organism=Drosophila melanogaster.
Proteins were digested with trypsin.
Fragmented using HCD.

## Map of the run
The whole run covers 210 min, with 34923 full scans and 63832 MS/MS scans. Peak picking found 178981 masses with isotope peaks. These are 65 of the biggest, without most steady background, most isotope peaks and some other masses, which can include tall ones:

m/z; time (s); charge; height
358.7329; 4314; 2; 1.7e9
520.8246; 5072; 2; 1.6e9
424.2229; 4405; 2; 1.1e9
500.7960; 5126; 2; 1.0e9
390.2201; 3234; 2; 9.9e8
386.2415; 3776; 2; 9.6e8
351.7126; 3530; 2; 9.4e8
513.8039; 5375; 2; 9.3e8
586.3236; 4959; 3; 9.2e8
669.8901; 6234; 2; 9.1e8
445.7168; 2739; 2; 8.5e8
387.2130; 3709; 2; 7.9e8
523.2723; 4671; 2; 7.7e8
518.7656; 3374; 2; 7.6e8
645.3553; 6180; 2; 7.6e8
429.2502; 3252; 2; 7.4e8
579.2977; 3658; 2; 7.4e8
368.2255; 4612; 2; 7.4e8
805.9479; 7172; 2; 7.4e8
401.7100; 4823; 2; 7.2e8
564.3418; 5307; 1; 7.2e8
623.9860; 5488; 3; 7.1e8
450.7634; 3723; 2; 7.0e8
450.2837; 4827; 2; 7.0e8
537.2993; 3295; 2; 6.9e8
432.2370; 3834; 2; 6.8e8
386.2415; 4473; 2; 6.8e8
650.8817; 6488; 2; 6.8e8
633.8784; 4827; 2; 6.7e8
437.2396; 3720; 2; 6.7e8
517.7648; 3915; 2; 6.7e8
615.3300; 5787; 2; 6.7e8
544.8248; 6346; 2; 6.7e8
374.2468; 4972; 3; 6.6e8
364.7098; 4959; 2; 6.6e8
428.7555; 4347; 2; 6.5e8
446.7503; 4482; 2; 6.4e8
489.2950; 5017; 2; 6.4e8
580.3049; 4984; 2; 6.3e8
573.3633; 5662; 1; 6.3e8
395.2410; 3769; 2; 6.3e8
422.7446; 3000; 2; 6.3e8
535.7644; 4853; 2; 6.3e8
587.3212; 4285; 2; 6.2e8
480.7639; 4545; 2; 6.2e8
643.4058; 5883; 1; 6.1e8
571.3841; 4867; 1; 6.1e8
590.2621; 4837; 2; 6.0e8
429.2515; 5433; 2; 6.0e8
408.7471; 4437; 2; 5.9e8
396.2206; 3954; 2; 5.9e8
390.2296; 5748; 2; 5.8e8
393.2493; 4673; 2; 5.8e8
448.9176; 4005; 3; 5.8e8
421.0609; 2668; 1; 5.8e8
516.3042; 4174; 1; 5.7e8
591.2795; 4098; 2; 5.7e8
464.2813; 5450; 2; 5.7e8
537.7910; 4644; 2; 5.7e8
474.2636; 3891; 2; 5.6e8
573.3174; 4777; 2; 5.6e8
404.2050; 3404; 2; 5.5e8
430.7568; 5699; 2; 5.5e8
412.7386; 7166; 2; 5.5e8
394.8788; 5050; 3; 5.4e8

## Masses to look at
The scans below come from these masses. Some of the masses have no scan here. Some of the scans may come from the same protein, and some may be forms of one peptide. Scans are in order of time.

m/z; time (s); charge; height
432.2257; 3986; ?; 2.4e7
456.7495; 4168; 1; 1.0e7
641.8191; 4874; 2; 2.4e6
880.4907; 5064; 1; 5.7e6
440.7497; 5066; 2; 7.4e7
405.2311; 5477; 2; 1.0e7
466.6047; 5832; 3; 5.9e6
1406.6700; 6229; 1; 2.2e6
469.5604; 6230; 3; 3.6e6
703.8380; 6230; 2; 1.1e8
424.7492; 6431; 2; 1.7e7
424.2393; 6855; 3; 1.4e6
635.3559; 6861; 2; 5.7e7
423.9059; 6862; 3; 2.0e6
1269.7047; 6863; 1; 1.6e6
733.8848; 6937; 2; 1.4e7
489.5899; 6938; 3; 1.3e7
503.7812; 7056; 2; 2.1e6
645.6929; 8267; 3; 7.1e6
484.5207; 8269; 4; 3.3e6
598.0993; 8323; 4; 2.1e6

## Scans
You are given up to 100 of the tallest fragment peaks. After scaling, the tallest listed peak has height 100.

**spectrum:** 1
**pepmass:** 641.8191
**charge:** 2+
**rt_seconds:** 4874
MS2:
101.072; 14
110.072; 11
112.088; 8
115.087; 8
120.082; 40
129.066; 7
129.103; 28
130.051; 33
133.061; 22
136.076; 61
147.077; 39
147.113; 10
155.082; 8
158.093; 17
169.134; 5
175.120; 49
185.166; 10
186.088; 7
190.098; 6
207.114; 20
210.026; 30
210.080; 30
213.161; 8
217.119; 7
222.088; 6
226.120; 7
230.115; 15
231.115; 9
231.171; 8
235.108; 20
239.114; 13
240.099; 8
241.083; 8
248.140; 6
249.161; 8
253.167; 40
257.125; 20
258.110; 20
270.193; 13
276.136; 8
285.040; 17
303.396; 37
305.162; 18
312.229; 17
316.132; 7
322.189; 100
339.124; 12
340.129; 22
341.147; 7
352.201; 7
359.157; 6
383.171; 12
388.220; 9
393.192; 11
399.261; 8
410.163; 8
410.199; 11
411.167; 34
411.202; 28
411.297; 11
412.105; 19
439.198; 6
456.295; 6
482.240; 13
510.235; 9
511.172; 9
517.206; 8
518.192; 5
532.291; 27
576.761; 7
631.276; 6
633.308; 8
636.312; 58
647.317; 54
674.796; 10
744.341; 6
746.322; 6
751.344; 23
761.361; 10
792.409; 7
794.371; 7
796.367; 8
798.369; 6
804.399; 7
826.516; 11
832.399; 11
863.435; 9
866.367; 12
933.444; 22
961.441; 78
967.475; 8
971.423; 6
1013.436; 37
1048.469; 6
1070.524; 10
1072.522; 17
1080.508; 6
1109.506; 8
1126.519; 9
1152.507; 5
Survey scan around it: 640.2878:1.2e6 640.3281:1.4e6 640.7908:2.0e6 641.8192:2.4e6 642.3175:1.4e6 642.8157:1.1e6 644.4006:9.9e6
Putative peptide: LRFDDNAEFR
Match probability: 90%
Runners-up: none
Peak identities:
  112.088 imm. R-NH3
  120.082 imm. F
  158.093 y1-NH3
  175.120 y1
  253.167 b2-NH3
  270.193 b2
  305.162 y2-NH3
  322.189 y2
  532.291 b4
  576.761 y9-NH3²⁺
  633.308 p-NH3²⁺
  636.312 y5
  647.317 b5
  744.341 b6-NH3
  751.344 y6
  761.361 b6
  804.399 a7
  832.399 b7
  866.367 y7
  933.444 a8
  961.441 b8
  1013.436 y8
  1152.507 y9-NH3

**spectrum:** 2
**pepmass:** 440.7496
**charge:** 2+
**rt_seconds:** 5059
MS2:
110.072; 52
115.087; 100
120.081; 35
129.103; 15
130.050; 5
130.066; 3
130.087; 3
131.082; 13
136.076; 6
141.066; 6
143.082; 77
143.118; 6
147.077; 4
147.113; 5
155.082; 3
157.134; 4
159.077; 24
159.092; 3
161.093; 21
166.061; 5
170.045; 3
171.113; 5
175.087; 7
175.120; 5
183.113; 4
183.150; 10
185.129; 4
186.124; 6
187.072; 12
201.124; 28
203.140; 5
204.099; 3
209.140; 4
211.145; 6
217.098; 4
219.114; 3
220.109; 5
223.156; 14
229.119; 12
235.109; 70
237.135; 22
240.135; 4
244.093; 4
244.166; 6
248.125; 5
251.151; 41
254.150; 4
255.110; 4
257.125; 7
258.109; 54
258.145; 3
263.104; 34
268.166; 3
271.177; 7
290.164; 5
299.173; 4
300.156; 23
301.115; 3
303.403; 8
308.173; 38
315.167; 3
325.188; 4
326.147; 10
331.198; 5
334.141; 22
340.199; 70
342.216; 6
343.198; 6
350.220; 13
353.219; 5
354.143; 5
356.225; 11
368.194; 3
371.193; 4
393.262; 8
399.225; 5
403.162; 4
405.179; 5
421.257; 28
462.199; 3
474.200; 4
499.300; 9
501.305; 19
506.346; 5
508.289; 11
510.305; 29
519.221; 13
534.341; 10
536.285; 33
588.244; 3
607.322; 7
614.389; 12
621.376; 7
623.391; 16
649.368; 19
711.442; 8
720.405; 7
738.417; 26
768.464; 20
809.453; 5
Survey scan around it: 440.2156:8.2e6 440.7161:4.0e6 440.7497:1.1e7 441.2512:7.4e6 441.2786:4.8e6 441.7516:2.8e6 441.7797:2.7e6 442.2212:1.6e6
Putative peptide: AADLAVHLA
Match probability: 99%
Runners-up: none
Peak identities:
  110.072 imm. H
  115.087 a2
  143.082 b2
  185.129 y2-H2O
  203.140 y2
  258.109 b3
  300.156 int. ADL
  308.173 int. AVH
  340.199 y3
  343.198 a4
  350.220 int. VHL
  371.193 b4
  399.225 int. DLAV
  421.257 y4-H2O
  510.305 y5
  623.391 y6
  720.405 y7-H2O
  738.417 y7
  809.453 y8

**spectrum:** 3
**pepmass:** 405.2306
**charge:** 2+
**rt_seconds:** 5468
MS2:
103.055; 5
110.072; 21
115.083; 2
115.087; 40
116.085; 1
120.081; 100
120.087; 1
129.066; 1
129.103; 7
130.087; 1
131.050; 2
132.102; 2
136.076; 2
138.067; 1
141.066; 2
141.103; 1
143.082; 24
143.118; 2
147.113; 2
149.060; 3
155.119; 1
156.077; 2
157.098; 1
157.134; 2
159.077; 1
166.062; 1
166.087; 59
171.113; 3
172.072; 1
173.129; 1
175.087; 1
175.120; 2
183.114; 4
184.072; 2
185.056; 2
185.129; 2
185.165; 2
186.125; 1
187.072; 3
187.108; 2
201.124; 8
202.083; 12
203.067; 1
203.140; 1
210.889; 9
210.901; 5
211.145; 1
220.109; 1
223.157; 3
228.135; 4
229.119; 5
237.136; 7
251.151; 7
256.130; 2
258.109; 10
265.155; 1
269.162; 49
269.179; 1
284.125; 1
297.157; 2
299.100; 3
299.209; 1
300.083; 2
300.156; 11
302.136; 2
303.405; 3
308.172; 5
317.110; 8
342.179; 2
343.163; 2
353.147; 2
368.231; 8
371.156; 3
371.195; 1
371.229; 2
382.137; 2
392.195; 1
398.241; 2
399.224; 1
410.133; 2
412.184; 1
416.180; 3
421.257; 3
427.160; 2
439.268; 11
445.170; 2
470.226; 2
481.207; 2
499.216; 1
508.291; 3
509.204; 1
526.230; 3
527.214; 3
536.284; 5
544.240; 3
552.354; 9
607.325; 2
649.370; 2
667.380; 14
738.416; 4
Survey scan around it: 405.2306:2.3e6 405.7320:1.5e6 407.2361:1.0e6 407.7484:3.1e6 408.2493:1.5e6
Compared with scan 2, this peptide measures about 71.04 Da lighter. Shared peaks include that scan's b2, b3 and b4. Moved by the same mass: that scan's y2 to 132.102 (y1 here), y3 to 269.162 (y2 here), y5 to 439.268 (y4 here), y6 to 552.354 (y5 here), y7 to 667.380 (y6 here).
Putative peptide: AADLAVHL
Match probability: 99%
Runners-up: none
Peak identities:
  110.072 imm. H
  115.087 a2
  132.102 y1
  143.082 b2
  251.151 y2-H2O
  258.109 b3
  269.162 y2
  300.156 int. ADL
  308.172 int. AVH
  368.231 y3
  371.195 b4
  399.224 int. DLAV
  421.257 y4-H2O
  439.268 y4
  552.354 y5
  649.370 y6-H2O
  667.380 y6
  738.416 y7

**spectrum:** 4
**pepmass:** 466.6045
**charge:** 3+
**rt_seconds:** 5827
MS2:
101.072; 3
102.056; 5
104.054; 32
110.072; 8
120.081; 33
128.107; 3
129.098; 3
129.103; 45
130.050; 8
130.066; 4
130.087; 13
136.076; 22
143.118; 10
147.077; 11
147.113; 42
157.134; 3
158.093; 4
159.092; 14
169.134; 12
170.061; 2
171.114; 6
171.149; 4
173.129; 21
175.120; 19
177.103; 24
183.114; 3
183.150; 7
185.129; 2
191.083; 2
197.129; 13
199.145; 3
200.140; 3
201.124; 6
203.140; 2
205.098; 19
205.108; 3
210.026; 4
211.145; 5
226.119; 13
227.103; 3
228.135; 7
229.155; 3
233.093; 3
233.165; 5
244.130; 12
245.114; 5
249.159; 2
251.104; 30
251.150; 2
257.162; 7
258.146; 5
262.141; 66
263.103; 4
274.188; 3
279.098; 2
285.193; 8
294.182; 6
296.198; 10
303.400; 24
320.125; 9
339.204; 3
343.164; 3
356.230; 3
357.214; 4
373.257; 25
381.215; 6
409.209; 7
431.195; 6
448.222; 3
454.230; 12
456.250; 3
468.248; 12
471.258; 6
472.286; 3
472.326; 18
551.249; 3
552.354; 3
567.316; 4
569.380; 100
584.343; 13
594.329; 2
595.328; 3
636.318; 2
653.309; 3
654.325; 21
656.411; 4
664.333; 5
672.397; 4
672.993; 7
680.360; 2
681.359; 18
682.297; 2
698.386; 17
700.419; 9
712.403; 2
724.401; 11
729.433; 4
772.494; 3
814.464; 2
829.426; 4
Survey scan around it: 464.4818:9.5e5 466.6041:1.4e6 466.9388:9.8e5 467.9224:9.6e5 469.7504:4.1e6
Putative peptide: KDLNLNMPVVVR
Match probability: 99%
Runners-up: none
Peak identities:
  104.054 imm. M
  158.093 y1-NH3
  175.120 y1
  226.119 b2-H2O
  227.103 b2-NH3
  244.130 b2
  257.162 y2-NH3
  274.188 y2
  285.193 y5²⁺
  296.198 int. PVV
  339.204 b3-H2O
  343.164 int. DLN
  356.230 y3-NH3
  357.214 b3
  373.257 y3
  454.230 b4-NH3
  456.250 int. DLNL
  471.258 b4
  472.326 y4
  552.354 y5-NH3
  567.316 b5-NH3
  569.380 y5
  584.343 b5
  681.359 b6-NH3
  698.386 b6
  700.419 y6
  814.464 y7
  829.426 b7

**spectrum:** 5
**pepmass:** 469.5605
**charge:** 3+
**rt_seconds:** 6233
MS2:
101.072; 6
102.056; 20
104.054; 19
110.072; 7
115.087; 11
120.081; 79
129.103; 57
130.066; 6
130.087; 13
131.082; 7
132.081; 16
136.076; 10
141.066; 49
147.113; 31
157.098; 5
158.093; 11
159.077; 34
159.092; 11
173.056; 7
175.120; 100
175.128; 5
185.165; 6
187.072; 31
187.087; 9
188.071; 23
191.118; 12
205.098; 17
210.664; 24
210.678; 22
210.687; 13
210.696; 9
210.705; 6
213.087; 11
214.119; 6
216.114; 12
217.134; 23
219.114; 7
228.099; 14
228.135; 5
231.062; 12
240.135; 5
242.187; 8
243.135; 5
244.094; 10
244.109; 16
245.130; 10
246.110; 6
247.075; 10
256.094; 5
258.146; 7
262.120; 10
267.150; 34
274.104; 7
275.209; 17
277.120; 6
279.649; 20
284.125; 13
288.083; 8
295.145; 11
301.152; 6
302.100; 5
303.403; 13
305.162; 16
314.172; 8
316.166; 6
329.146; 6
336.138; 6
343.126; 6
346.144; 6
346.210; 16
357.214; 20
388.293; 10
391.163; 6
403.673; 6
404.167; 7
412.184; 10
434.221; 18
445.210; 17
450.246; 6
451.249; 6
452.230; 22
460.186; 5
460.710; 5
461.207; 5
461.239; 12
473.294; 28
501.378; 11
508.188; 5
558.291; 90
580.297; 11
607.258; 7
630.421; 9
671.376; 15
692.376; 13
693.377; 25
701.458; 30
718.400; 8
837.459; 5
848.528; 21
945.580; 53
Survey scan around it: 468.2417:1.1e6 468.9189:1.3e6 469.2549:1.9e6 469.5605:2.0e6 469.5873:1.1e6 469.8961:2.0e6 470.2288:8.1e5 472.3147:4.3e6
Putative peptide: MDVNFEIPDAQK
Match probability: 99%
Runners-up: none
Peak identities:
  101.072 imm. Q
  102.056 imm. E
  104.054 imm. M
  120.081 imm. F
  129.103 y1-H2O
  130.087 y1-NH3
  147.113 y1
  247.075 b2
  258.146 y2-NH3
  279.649 y5²⁺
  284.125 int. PDA
  329.146 int. DVN
  346.144 b3
  346.210 y3
  391.163 int. NFE
  412.184 int. PDAQ
  460.186 b4
  461.239 y4
  558.291 y5
  607.258 b5
  671.376 y6

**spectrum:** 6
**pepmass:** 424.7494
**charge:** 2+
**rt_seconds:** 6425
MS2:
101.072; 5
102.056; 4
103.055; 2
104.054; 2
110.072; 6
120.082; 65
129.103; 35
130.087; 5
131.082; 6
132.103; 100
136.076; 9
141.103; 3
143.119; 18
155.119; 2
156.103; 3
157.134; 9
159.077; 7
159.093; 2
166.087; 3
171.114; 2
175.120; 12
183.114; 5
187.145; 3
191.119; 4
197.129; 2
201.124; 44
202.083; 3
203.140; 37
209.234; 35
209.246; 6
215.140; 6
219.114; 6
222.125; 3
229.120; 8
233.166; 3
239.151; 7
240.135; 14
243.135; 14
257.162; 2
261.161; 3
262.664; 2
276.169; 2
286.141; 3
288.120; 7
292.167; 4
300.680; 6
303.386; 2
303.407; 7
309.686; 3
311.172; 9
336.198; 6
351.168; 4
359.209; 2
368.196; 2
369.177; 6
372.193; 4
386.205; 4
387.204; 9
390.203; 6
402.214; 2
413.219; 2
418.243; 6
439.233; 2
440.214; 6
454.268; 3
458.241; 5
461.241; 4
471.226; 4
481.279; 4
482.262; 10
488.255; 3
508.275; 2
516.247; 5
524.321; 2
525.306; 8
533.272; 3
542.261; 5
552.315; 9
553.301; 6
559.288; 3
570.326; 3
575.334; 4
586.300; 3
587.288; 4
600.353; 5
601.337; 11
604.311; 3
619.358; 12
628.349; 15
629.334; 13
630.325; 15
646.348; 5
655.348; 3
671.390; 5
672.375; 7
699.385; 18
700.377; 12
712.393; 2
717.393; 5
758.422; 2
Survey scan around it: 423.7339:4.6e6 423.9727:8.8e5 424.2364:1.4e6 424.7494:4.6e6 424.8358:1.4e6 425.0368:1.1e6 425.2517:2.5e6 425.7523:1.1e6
Putative peptide: QKELFAL
Match probability: 90%
Runners-up: none
Peak identities:
  101.072 a1
  102.056 imm. E
  120.082 imm. F
  132.103 y1
  203.140 y2
  239.151 b2-H2O
  240.135 b2-NH3
  257.162 b2
  368.196 b3-H2O
  369.177 b3-NH3
  372.193 int. ELF-H2O
  386.205 b3
  390.203 int. ELF
  461.241 int. ELFA
  481.279 b4-H2O
  482.262 b4-NH3
  628.349 b5-H2O
  629.334 b5-NH3
  699.385 b6-H2O
  717.393 b6

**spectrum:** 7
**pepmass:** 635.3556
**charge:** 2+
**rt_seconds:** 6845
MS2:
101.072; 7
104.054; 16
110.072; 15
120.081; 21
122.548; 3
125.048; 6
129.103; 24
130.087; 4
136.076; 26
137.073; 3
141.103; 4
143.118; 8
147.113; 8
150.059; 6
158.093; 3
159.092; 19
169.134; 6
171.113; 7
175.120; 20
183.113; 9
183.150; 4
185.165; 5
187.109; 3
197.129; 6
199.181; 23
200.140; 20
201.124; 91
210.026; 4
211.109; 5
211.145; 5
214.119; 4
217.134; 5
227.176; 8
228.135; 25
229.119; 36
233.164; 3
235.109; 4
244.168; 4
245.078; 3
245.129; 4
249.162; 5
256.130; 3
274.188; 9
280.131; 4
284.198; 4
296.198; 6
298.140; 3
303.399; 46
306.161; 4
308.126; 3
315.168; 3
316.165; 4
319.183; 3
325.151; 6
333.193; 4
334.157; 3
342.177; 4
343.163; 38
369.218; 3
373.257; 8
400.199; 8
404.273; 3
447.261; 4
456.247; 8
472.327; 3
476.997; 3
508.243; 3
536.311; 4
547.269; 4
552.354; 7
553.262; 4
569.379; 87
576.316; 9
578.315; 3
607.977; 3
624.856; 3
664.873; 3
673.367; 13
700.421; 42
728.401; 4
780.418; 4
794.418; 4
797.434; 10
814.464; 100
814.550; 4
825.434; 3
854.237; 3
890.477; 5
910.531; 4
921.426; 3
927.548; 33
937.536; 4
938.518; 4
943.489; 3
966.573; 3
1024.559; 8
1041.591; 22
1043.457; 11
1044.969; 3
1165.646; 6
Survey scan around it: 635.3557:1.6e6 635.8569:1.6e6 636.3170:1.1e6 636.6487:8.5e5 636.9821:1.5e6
Against scan 4, the neutral mass is about 128.10 Da lighter. Recurring here: that scan's y1, y2, y3, y4, y5, y6 and y7. Moved by the same mass: that scan's b3 to 229.119 (b2 here), b4 to 343.163 (b3 here), b5 to 456.247 (b4 here).
Putative peptide: DLNLNMPVVVR
Match probability: 99%
Runners-up: none
Peak identities:
  104.054 imm. M
  158.093 y1-NH3
  169.134 int. PV-CO
  175.120 y1
  197.129 int. PV
  200.140 int. LN-CO
  201.124 a2
  211.109 b2-H2O
  228.135 int. LN
  229.119 b2
  274.188 y2
  296.198 int. PVV
  315.168 a3
  325.151 b3-H2O
  342.177 int. NLN
  343.163 b3
  373.257 y3
  456.247 b4
  472.327 y4
  552.354 y5-NH3
  553.262 b5-NH3
  569.379 y5
  700.421 y6
  797.434 y7-NH3
  814.464 y7
  927.548 y8
  1024.559 y9-NH3
  1041.591 y9

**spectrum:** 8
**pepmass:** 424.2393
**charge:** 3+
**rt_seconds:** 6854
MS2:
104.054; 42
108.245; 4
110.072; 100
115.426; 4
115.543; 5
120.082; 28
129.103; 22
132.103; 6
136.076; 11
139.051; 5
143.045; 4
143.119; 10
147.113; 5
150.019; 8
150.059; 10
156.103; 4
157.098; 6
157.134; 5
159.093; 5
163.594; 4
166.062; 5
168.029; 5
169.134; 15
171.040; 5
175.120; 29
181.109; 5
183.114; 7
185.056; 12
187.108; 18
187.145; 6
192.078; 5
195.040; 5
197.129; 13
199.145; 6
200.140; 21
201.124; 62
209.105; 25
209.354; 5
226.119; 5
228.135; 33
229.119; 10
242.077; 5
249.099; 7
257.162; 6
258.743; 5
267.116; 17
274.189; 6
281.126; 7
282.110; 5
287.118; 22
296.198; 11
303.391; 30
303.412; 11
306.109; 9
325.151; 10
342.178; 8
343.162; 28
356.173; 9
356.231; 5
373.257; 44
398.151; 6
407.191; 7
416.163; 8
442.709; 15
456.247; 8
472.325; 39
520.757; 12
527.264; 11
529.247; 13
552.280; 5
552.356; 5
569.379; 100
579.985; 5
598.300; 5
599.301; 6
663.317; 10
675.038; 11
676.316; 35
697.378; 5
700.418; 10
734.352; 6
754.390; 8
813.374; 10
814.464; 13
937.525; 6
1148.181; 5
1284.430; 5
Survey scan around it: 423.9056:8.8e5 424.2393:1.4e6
Putative peptide: DLNLNMPVVVR picked at isotope +1
Match probability: 99%
Runners-up: none
Peak identities:
  104.054 imm. M
  175.120 y1
  201.124 a2
  229.119 b2
  257.162 y2-NH3
  274.189 y2
  296.198 int. PVV
  325.151 b3-H2O
  342.178 int. NLN
  343.162 b3
  356.231 y3-NH3
  373.257 y3
  456.247 b4
  472.325 y4
  552.280 b5-H2O
  552.356 y5-NH3
  569.379 y5
  700.418 y6
  814.464 y7

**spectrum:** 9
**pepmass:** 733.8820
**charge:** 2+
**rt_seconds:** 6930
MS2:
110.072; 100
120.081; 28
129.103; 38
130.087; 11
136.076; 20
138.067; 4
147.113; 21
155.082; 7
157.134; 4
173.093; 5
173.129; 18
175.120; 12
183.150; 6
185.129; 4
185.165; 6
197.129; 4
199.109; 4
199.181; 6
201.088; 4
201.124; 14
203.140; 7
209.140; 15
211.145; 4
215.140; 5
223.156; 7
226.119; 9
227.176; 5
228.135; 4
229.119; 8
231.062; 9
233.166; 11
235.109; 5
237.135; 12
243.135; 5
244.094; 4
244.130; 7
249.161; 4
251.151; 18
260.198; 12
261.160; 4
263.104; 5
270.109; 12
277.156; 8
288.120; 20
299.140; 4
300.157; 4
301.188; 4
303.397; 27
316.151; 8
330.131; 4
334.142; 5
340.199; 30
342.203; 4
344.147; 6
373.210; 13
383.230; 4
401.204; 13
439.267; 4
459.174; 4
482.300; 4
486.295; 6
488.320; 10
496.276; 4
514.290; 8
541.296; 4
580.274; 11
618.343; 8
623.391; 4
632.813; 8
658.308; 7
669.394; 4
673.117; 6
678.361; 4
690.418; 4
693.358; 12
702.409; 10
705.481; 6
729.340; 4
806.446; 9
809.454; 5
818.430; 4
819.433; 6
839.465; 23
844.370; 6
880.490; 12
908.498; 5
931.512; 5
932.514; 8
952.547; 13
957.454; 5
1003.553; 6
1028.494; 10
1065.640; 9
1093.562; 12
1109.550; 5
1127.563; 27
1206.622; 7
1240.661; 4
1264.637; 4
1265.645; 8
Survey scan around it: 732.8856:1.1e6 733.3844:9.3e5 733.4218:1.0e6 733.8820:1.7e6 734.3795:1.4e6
Relative to scan 2, this peptide measures about 586.26 Da heavier. Recurring here: scan 2's y2, y3, y6 and y8. Moved by the same mass: scan 2's b2 to 729.340 (b7 here), b3 to 844.370 (b8 here), b4 to 957.454 (b9 here).
Putative peptide: DDLDKAADLAVHLA
Match probability: 99%
Runners-up: none
Peak identities:
  110.072 imm. H
  185.129 y2-H2O
  203.140 y2
  231.062 b2
  300.157 int. ADL
  316.151 a3
  340.199 y3
  344.147 b3
  439.267 y4
  459.174 b4
  623.391 y6
  632.813 b12²⁺
  658.308 b6
  729.340 b7
  809.454 y8
  844.370 b8
  880.490 y9
  957.454 b9
  1028.494 b10
  1109.550 b11-H2O
  1127.563 b11

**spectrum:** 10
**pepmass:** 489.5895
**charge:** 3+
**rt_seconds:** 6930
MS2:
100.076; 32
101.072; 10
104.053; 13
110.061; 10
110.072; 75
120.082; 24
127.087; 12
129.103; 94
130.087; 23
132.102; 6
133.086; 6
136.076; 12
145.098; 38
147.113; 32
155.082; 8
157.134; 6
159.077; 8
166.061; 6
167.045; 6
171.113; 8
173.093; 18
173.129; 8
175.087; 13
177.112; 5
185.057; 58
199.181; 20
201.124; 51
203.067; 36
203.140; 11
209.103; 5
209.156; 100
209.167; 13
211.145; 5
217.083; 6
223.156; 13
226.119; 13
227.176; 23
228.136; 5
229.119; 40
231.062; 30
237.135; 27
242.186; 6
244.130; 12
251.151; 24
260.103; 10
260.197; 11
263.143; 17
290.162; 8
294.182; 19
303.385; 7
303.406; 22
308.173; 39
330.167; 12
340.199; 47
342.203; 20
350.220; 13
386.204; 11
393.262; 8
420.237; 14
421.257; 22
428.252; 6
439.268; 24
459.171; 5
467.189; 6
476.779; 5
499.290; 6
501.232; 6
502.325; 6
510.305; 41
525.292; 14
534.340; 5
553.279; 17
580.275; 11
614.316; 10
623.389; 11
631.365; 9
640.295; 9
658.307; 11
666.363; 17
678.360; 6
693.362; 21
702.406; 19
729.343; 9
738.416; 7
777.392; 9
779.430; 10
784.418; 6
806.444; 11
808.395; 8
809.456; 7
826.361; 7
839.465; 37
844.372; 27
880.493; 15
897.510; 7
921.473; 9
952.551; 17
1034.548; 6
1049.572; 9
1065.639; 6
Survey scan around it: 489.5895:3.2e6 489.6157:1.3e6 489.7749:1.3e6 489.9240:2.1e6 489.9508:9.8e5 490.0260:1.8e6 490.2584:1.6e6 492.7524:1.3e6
Same neutral mass as scan 9, at another charge and at about the same time. Shared peaks include scan 9's b7, b8, y2, y3, y4, y6, y8 and y9.
Putative peptide: DDLDKAADLAVHLA
Match probability: 99%
Runners-up: none
Peak identities:
  110.072 imm. H
  203.067 a2
  203.140 y2
  231.062 b2
  308.173 int. AVH
  340.199 y3
  350.220 int. VHL
  386.204 int. DKAA
  421.257 y4-H2O
  428.252 int. LDKA
  439.268 y4
  459.171 b4
  510.305 y5
  623.389 y6
  640.295 b6-H2O
  658.307 b6
  729.343 b7
  738.416 y7
  809.456 y8
  826.361 b8-H2O
  844.372 b8
  880.493 y9

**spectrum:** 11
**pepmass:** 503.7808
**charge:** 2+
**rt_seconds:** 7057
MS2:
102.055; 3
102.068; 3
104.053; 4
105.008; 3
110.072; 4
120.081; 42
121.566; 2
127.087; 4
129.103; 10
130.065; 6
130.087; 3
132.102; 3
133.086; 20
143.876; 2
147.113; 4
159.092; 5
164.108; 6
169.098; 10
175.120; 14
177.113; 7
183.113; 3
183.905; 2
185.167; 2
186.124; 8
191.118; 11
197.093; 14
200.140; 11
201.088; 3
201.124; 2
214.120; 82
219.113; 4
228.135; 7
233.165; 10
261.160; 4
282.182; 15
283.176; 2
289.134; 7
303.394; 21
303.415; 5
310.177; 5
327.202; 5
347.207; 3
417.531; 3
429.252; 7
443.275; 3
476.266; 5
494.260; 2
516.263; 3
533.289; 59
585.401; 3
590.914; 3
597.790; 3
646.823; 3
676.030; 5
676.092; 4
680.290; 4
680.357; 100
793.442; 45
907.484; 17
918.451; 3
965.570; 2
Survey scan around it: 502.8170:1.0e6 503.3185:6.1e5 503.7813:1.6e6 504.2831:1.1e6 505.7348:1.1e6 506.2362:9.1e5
Putative peptide: VNIFGGIMR
Match probability: 99%
Runners-up: none
Peak identities:
  104.053 imm. M
  120.081 imm. F
  175.120 y1
  186.124 a2
  197.093 b2-NH3
  200.140 int. NI-CO
  214.120 b2
  228.135 int. NI
  233.165 int. IF-CO
  261.160 int. IF
  289.134 y2-NH3
  310.177 b3-NH3
  327.202 b3
  476.266 y4
  516.263 y5-NH3
  533.289 y5
  680.357 y6
  793.442 y7
  907.484 y8

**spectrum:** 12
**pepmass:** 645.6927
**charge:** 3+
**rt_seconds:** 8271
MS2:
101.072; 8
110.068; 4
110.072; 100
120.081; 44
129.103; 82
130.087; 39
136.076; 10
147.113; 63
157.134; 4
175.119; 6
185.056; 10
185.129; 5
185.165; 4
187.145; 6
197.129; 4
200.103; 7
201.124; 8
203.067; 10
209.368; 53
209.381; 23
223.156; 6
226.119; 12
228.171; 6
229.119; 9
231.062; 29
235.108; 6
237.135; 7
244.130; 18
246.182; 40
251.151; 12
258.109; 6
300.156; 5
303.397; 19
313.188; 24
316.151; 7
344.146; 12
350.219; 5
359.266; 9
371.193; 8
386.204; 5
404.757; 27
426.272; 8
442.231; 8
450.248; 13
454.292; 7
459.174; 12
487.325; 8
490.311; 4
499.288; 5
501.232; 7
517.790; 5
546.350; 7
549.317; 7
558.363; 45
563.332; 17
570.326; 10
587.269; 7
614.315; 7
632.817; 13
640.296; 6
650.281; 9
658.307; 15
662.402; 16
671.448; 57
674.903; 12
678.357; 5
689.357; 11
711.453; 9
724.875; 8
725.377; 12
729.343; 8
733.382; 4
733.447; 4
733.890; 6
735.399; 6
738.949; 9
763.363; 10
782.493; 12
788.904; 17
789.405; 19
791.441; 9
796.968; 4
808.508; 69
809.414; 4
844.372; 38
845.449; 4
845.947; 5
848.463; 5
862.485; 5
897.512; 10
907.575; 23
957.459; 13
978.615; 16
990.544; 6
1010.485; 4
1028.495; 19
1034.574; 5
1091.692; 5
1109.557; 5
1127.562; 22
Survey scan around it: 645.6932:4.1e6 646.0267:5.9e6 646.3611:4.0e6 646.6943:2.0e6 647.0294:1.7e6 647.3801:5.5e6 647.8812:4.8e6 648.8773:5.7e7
Compared with scan 9, this peptide measures about 468.31 Da heavier. Shared peaks include scan 9's b4, b6, b7, b8, b9, b10, b11 and b12²⁺. Shifted by that mass: that scan's y2 to 671.448 (y6 here), y3 to 808.508 (y7 here), y4 to 907.575 (y8 here), y6 to 1091.692 (y10 here).
Putative peptide: DDLDKAADLAVHLAQIVK
Match probability: 99%
Runners-up: none
Peak identities:
  101.072 imm. Q
  110.072 imm. H
  129.103 y1-H2O
  130.087 y1-NH3
  147.113 y1
  157.134 int. LA-CO
  185.129 int. LA
  200.103 int. AQ
  201.124 int. DL-CO
  203.067 a2
  223.156 int. HL-CO
  228.171 y2-H2O
  229.119 int. DL
  231.062 b2
  237.135 int. VH
  244.130 int. DK
  246.182 y2
  251.151 int. HL
  258.109 int. AAD
  300.156 int. ADL
  313.188 int. LAQ
  316.151 a3
  344.146 b3
  350.219 int. VHL
  359.266 y3
  371.193 int. AADL
  386.204 int. DKAA
  404.757 y7²⁺
  426.272 int. LAQI
  450.248 int. HLAQ
  454.292 y8²⁺
  459.174 b4
  487.325 y4
  546.350 y10²⁺
  558.363 y5
  587.269 b5
  632.817 b12²⁺
  640.296 b6-H2O
  658.307 b6
  671.448 y6
  674.903 y13²⁺
  689.357 b13²⁺
  724.875 b14²⁺
  725.377 b14²⁺ isotope
  729.343 b7
  738.949 y14²⁺
  788.904 b15²⁺
  789.405 b15²⁺ isotope
  808.508 y7
  844.372 b8
  845.449 b16²⁺
  845.947 b16²⁺ isotope
  907.575 y8
  957.459 b9
  978.615 y9
  1010.485 b10-H2O
  1028.495 b10
  1091.692 y10
  1109.557 b11-H2O
  1127.562 b11
Likely also present: KGGEDYIFSLLTGYHDAPAGVVLR [z=4] - y1 175.119, b6 650.281, y7 711.453, b7 763.363, y8 782.493, y10 1034.574

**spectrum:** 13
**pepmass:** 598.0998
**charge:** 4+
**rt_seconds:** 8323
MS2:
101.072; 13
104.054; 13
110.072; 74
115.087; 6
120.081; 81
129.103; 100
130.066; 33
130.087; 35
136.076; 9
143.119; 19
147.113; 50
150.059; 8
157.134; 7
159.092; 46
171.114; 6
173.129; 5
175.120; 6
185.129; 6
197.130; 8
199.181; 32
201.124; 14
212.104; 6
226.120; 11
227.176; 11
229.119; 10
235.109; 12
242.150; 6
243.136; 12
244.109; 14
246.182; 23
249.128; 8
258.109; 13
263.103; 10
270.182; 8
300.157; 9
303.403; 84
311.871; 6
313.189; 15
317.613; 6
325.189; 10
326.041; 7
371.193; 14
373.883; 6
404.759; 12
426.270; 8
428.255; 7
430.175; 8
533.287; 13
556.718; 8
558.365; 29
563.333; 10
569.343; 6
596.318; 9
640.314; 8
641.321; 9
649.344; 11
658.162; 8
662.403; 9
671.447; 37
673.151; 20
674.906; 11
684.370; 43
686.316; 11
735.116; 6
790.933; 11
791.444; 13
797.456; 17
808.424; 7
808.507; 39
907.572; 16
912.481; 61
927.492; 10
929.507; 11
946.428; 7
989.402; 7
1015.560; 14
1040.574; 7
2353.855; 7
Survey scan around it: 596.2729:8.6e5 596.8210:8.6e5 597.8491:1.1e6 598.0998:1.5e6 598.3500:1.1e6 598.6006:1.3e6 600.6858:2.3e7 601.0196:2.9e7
Putative peptide: ILARDDLDKAADLAVHLAQIVK picked at isotope +1
Match probability: 99%
Runners-up: none
Peak identities:
  101.072 imm. Q
  110.072 imm. H
  129.103 y1-H2O
  130.087 y1-NH3
  147.113 y1
  199.181 a2
  227.176 b2
  246.182 y2
  258.109 int. AAD
  300.157 int. ADL
  313.189 int. LAQ
  371.193 int. AADL
  404.759 y7²⁺
  426.270 int. LAQI
  428.255 int. LDKA
  558.365 y5
  569.343 b5
  649.344 b12²⁺
  671.447 y6
  674.906 y13²⁺
  684.370 b6
  790.933 b15²⁺
  797.456 b7
  808.507 y7
  907.572 y8
  912.481 b8
  1015.560 b19²⁺
  1040.574 b9

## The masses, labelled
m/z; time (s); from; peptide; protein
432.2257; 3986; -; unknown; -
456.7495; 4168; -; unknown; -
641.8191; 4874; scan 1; LRFDDNAEFR; ScsbetaA
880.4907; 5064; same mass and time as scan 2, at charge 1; AADLAVHLA; ScsbetaA
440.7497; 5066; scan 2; AADLAVHLA; ScsbetaA
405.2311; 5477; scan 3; AADLAVHL; ScsbetaA
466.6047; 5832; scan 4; KDLNLNMPVVVR; ScsbetaA
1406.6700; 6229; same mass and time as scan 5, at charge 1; MDVNFEIPDAQK; ScsbetaA
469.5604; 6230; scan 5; MDVNFEIPDAQK; ScsbetaA
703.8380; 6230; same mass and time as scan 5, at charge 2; MDVNFEIPDAQK; ScsbetaA
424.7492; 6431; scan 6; QKELFAL; ScsbetaA
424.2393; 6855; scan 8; DLNLNMPVVVR picked at isotope +1; ScsbetaA
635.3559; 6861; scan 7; DLNLNMPVVVR; ScsbetaA
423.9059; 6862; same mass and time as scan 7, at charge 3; DLNLNMPVVVR; ScsbetaA
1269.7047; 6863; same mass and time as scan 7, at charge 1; DLNLNMPVVVR; ScsbetaA
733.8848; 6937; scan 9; DDLDKAADLAVHLA; ScsbetaA
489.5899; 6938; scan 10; DDLDKAADLAVHLA; ScsbetaA
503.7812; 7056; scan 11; VNIFGGIMR; ScsbetaA
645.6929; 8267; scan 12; DDLDKAADLAVHLAQIVK; ScsbetaA
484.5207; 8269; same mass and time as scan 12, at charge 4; DDLDKAADLAVHLAQIVK; ScsbetaA
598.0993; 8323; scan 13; ILARDDLDKAADLAVHLAQIVK picked at isotope +1; ScsbetaA

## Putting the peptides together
- Scans 1, 2, 3, 4, 5, 6, 7, 8, 9, 10, 11, 12 and 13: 11 peptides of Succinate--CoA ligase [ADP-forming] subunit beta, mitochondrial (ScsbetaA, Q9VHJ8). These scans cover residues 260-276, 360-368, 381-392, 412-433 and 440-451 of its 502 residues.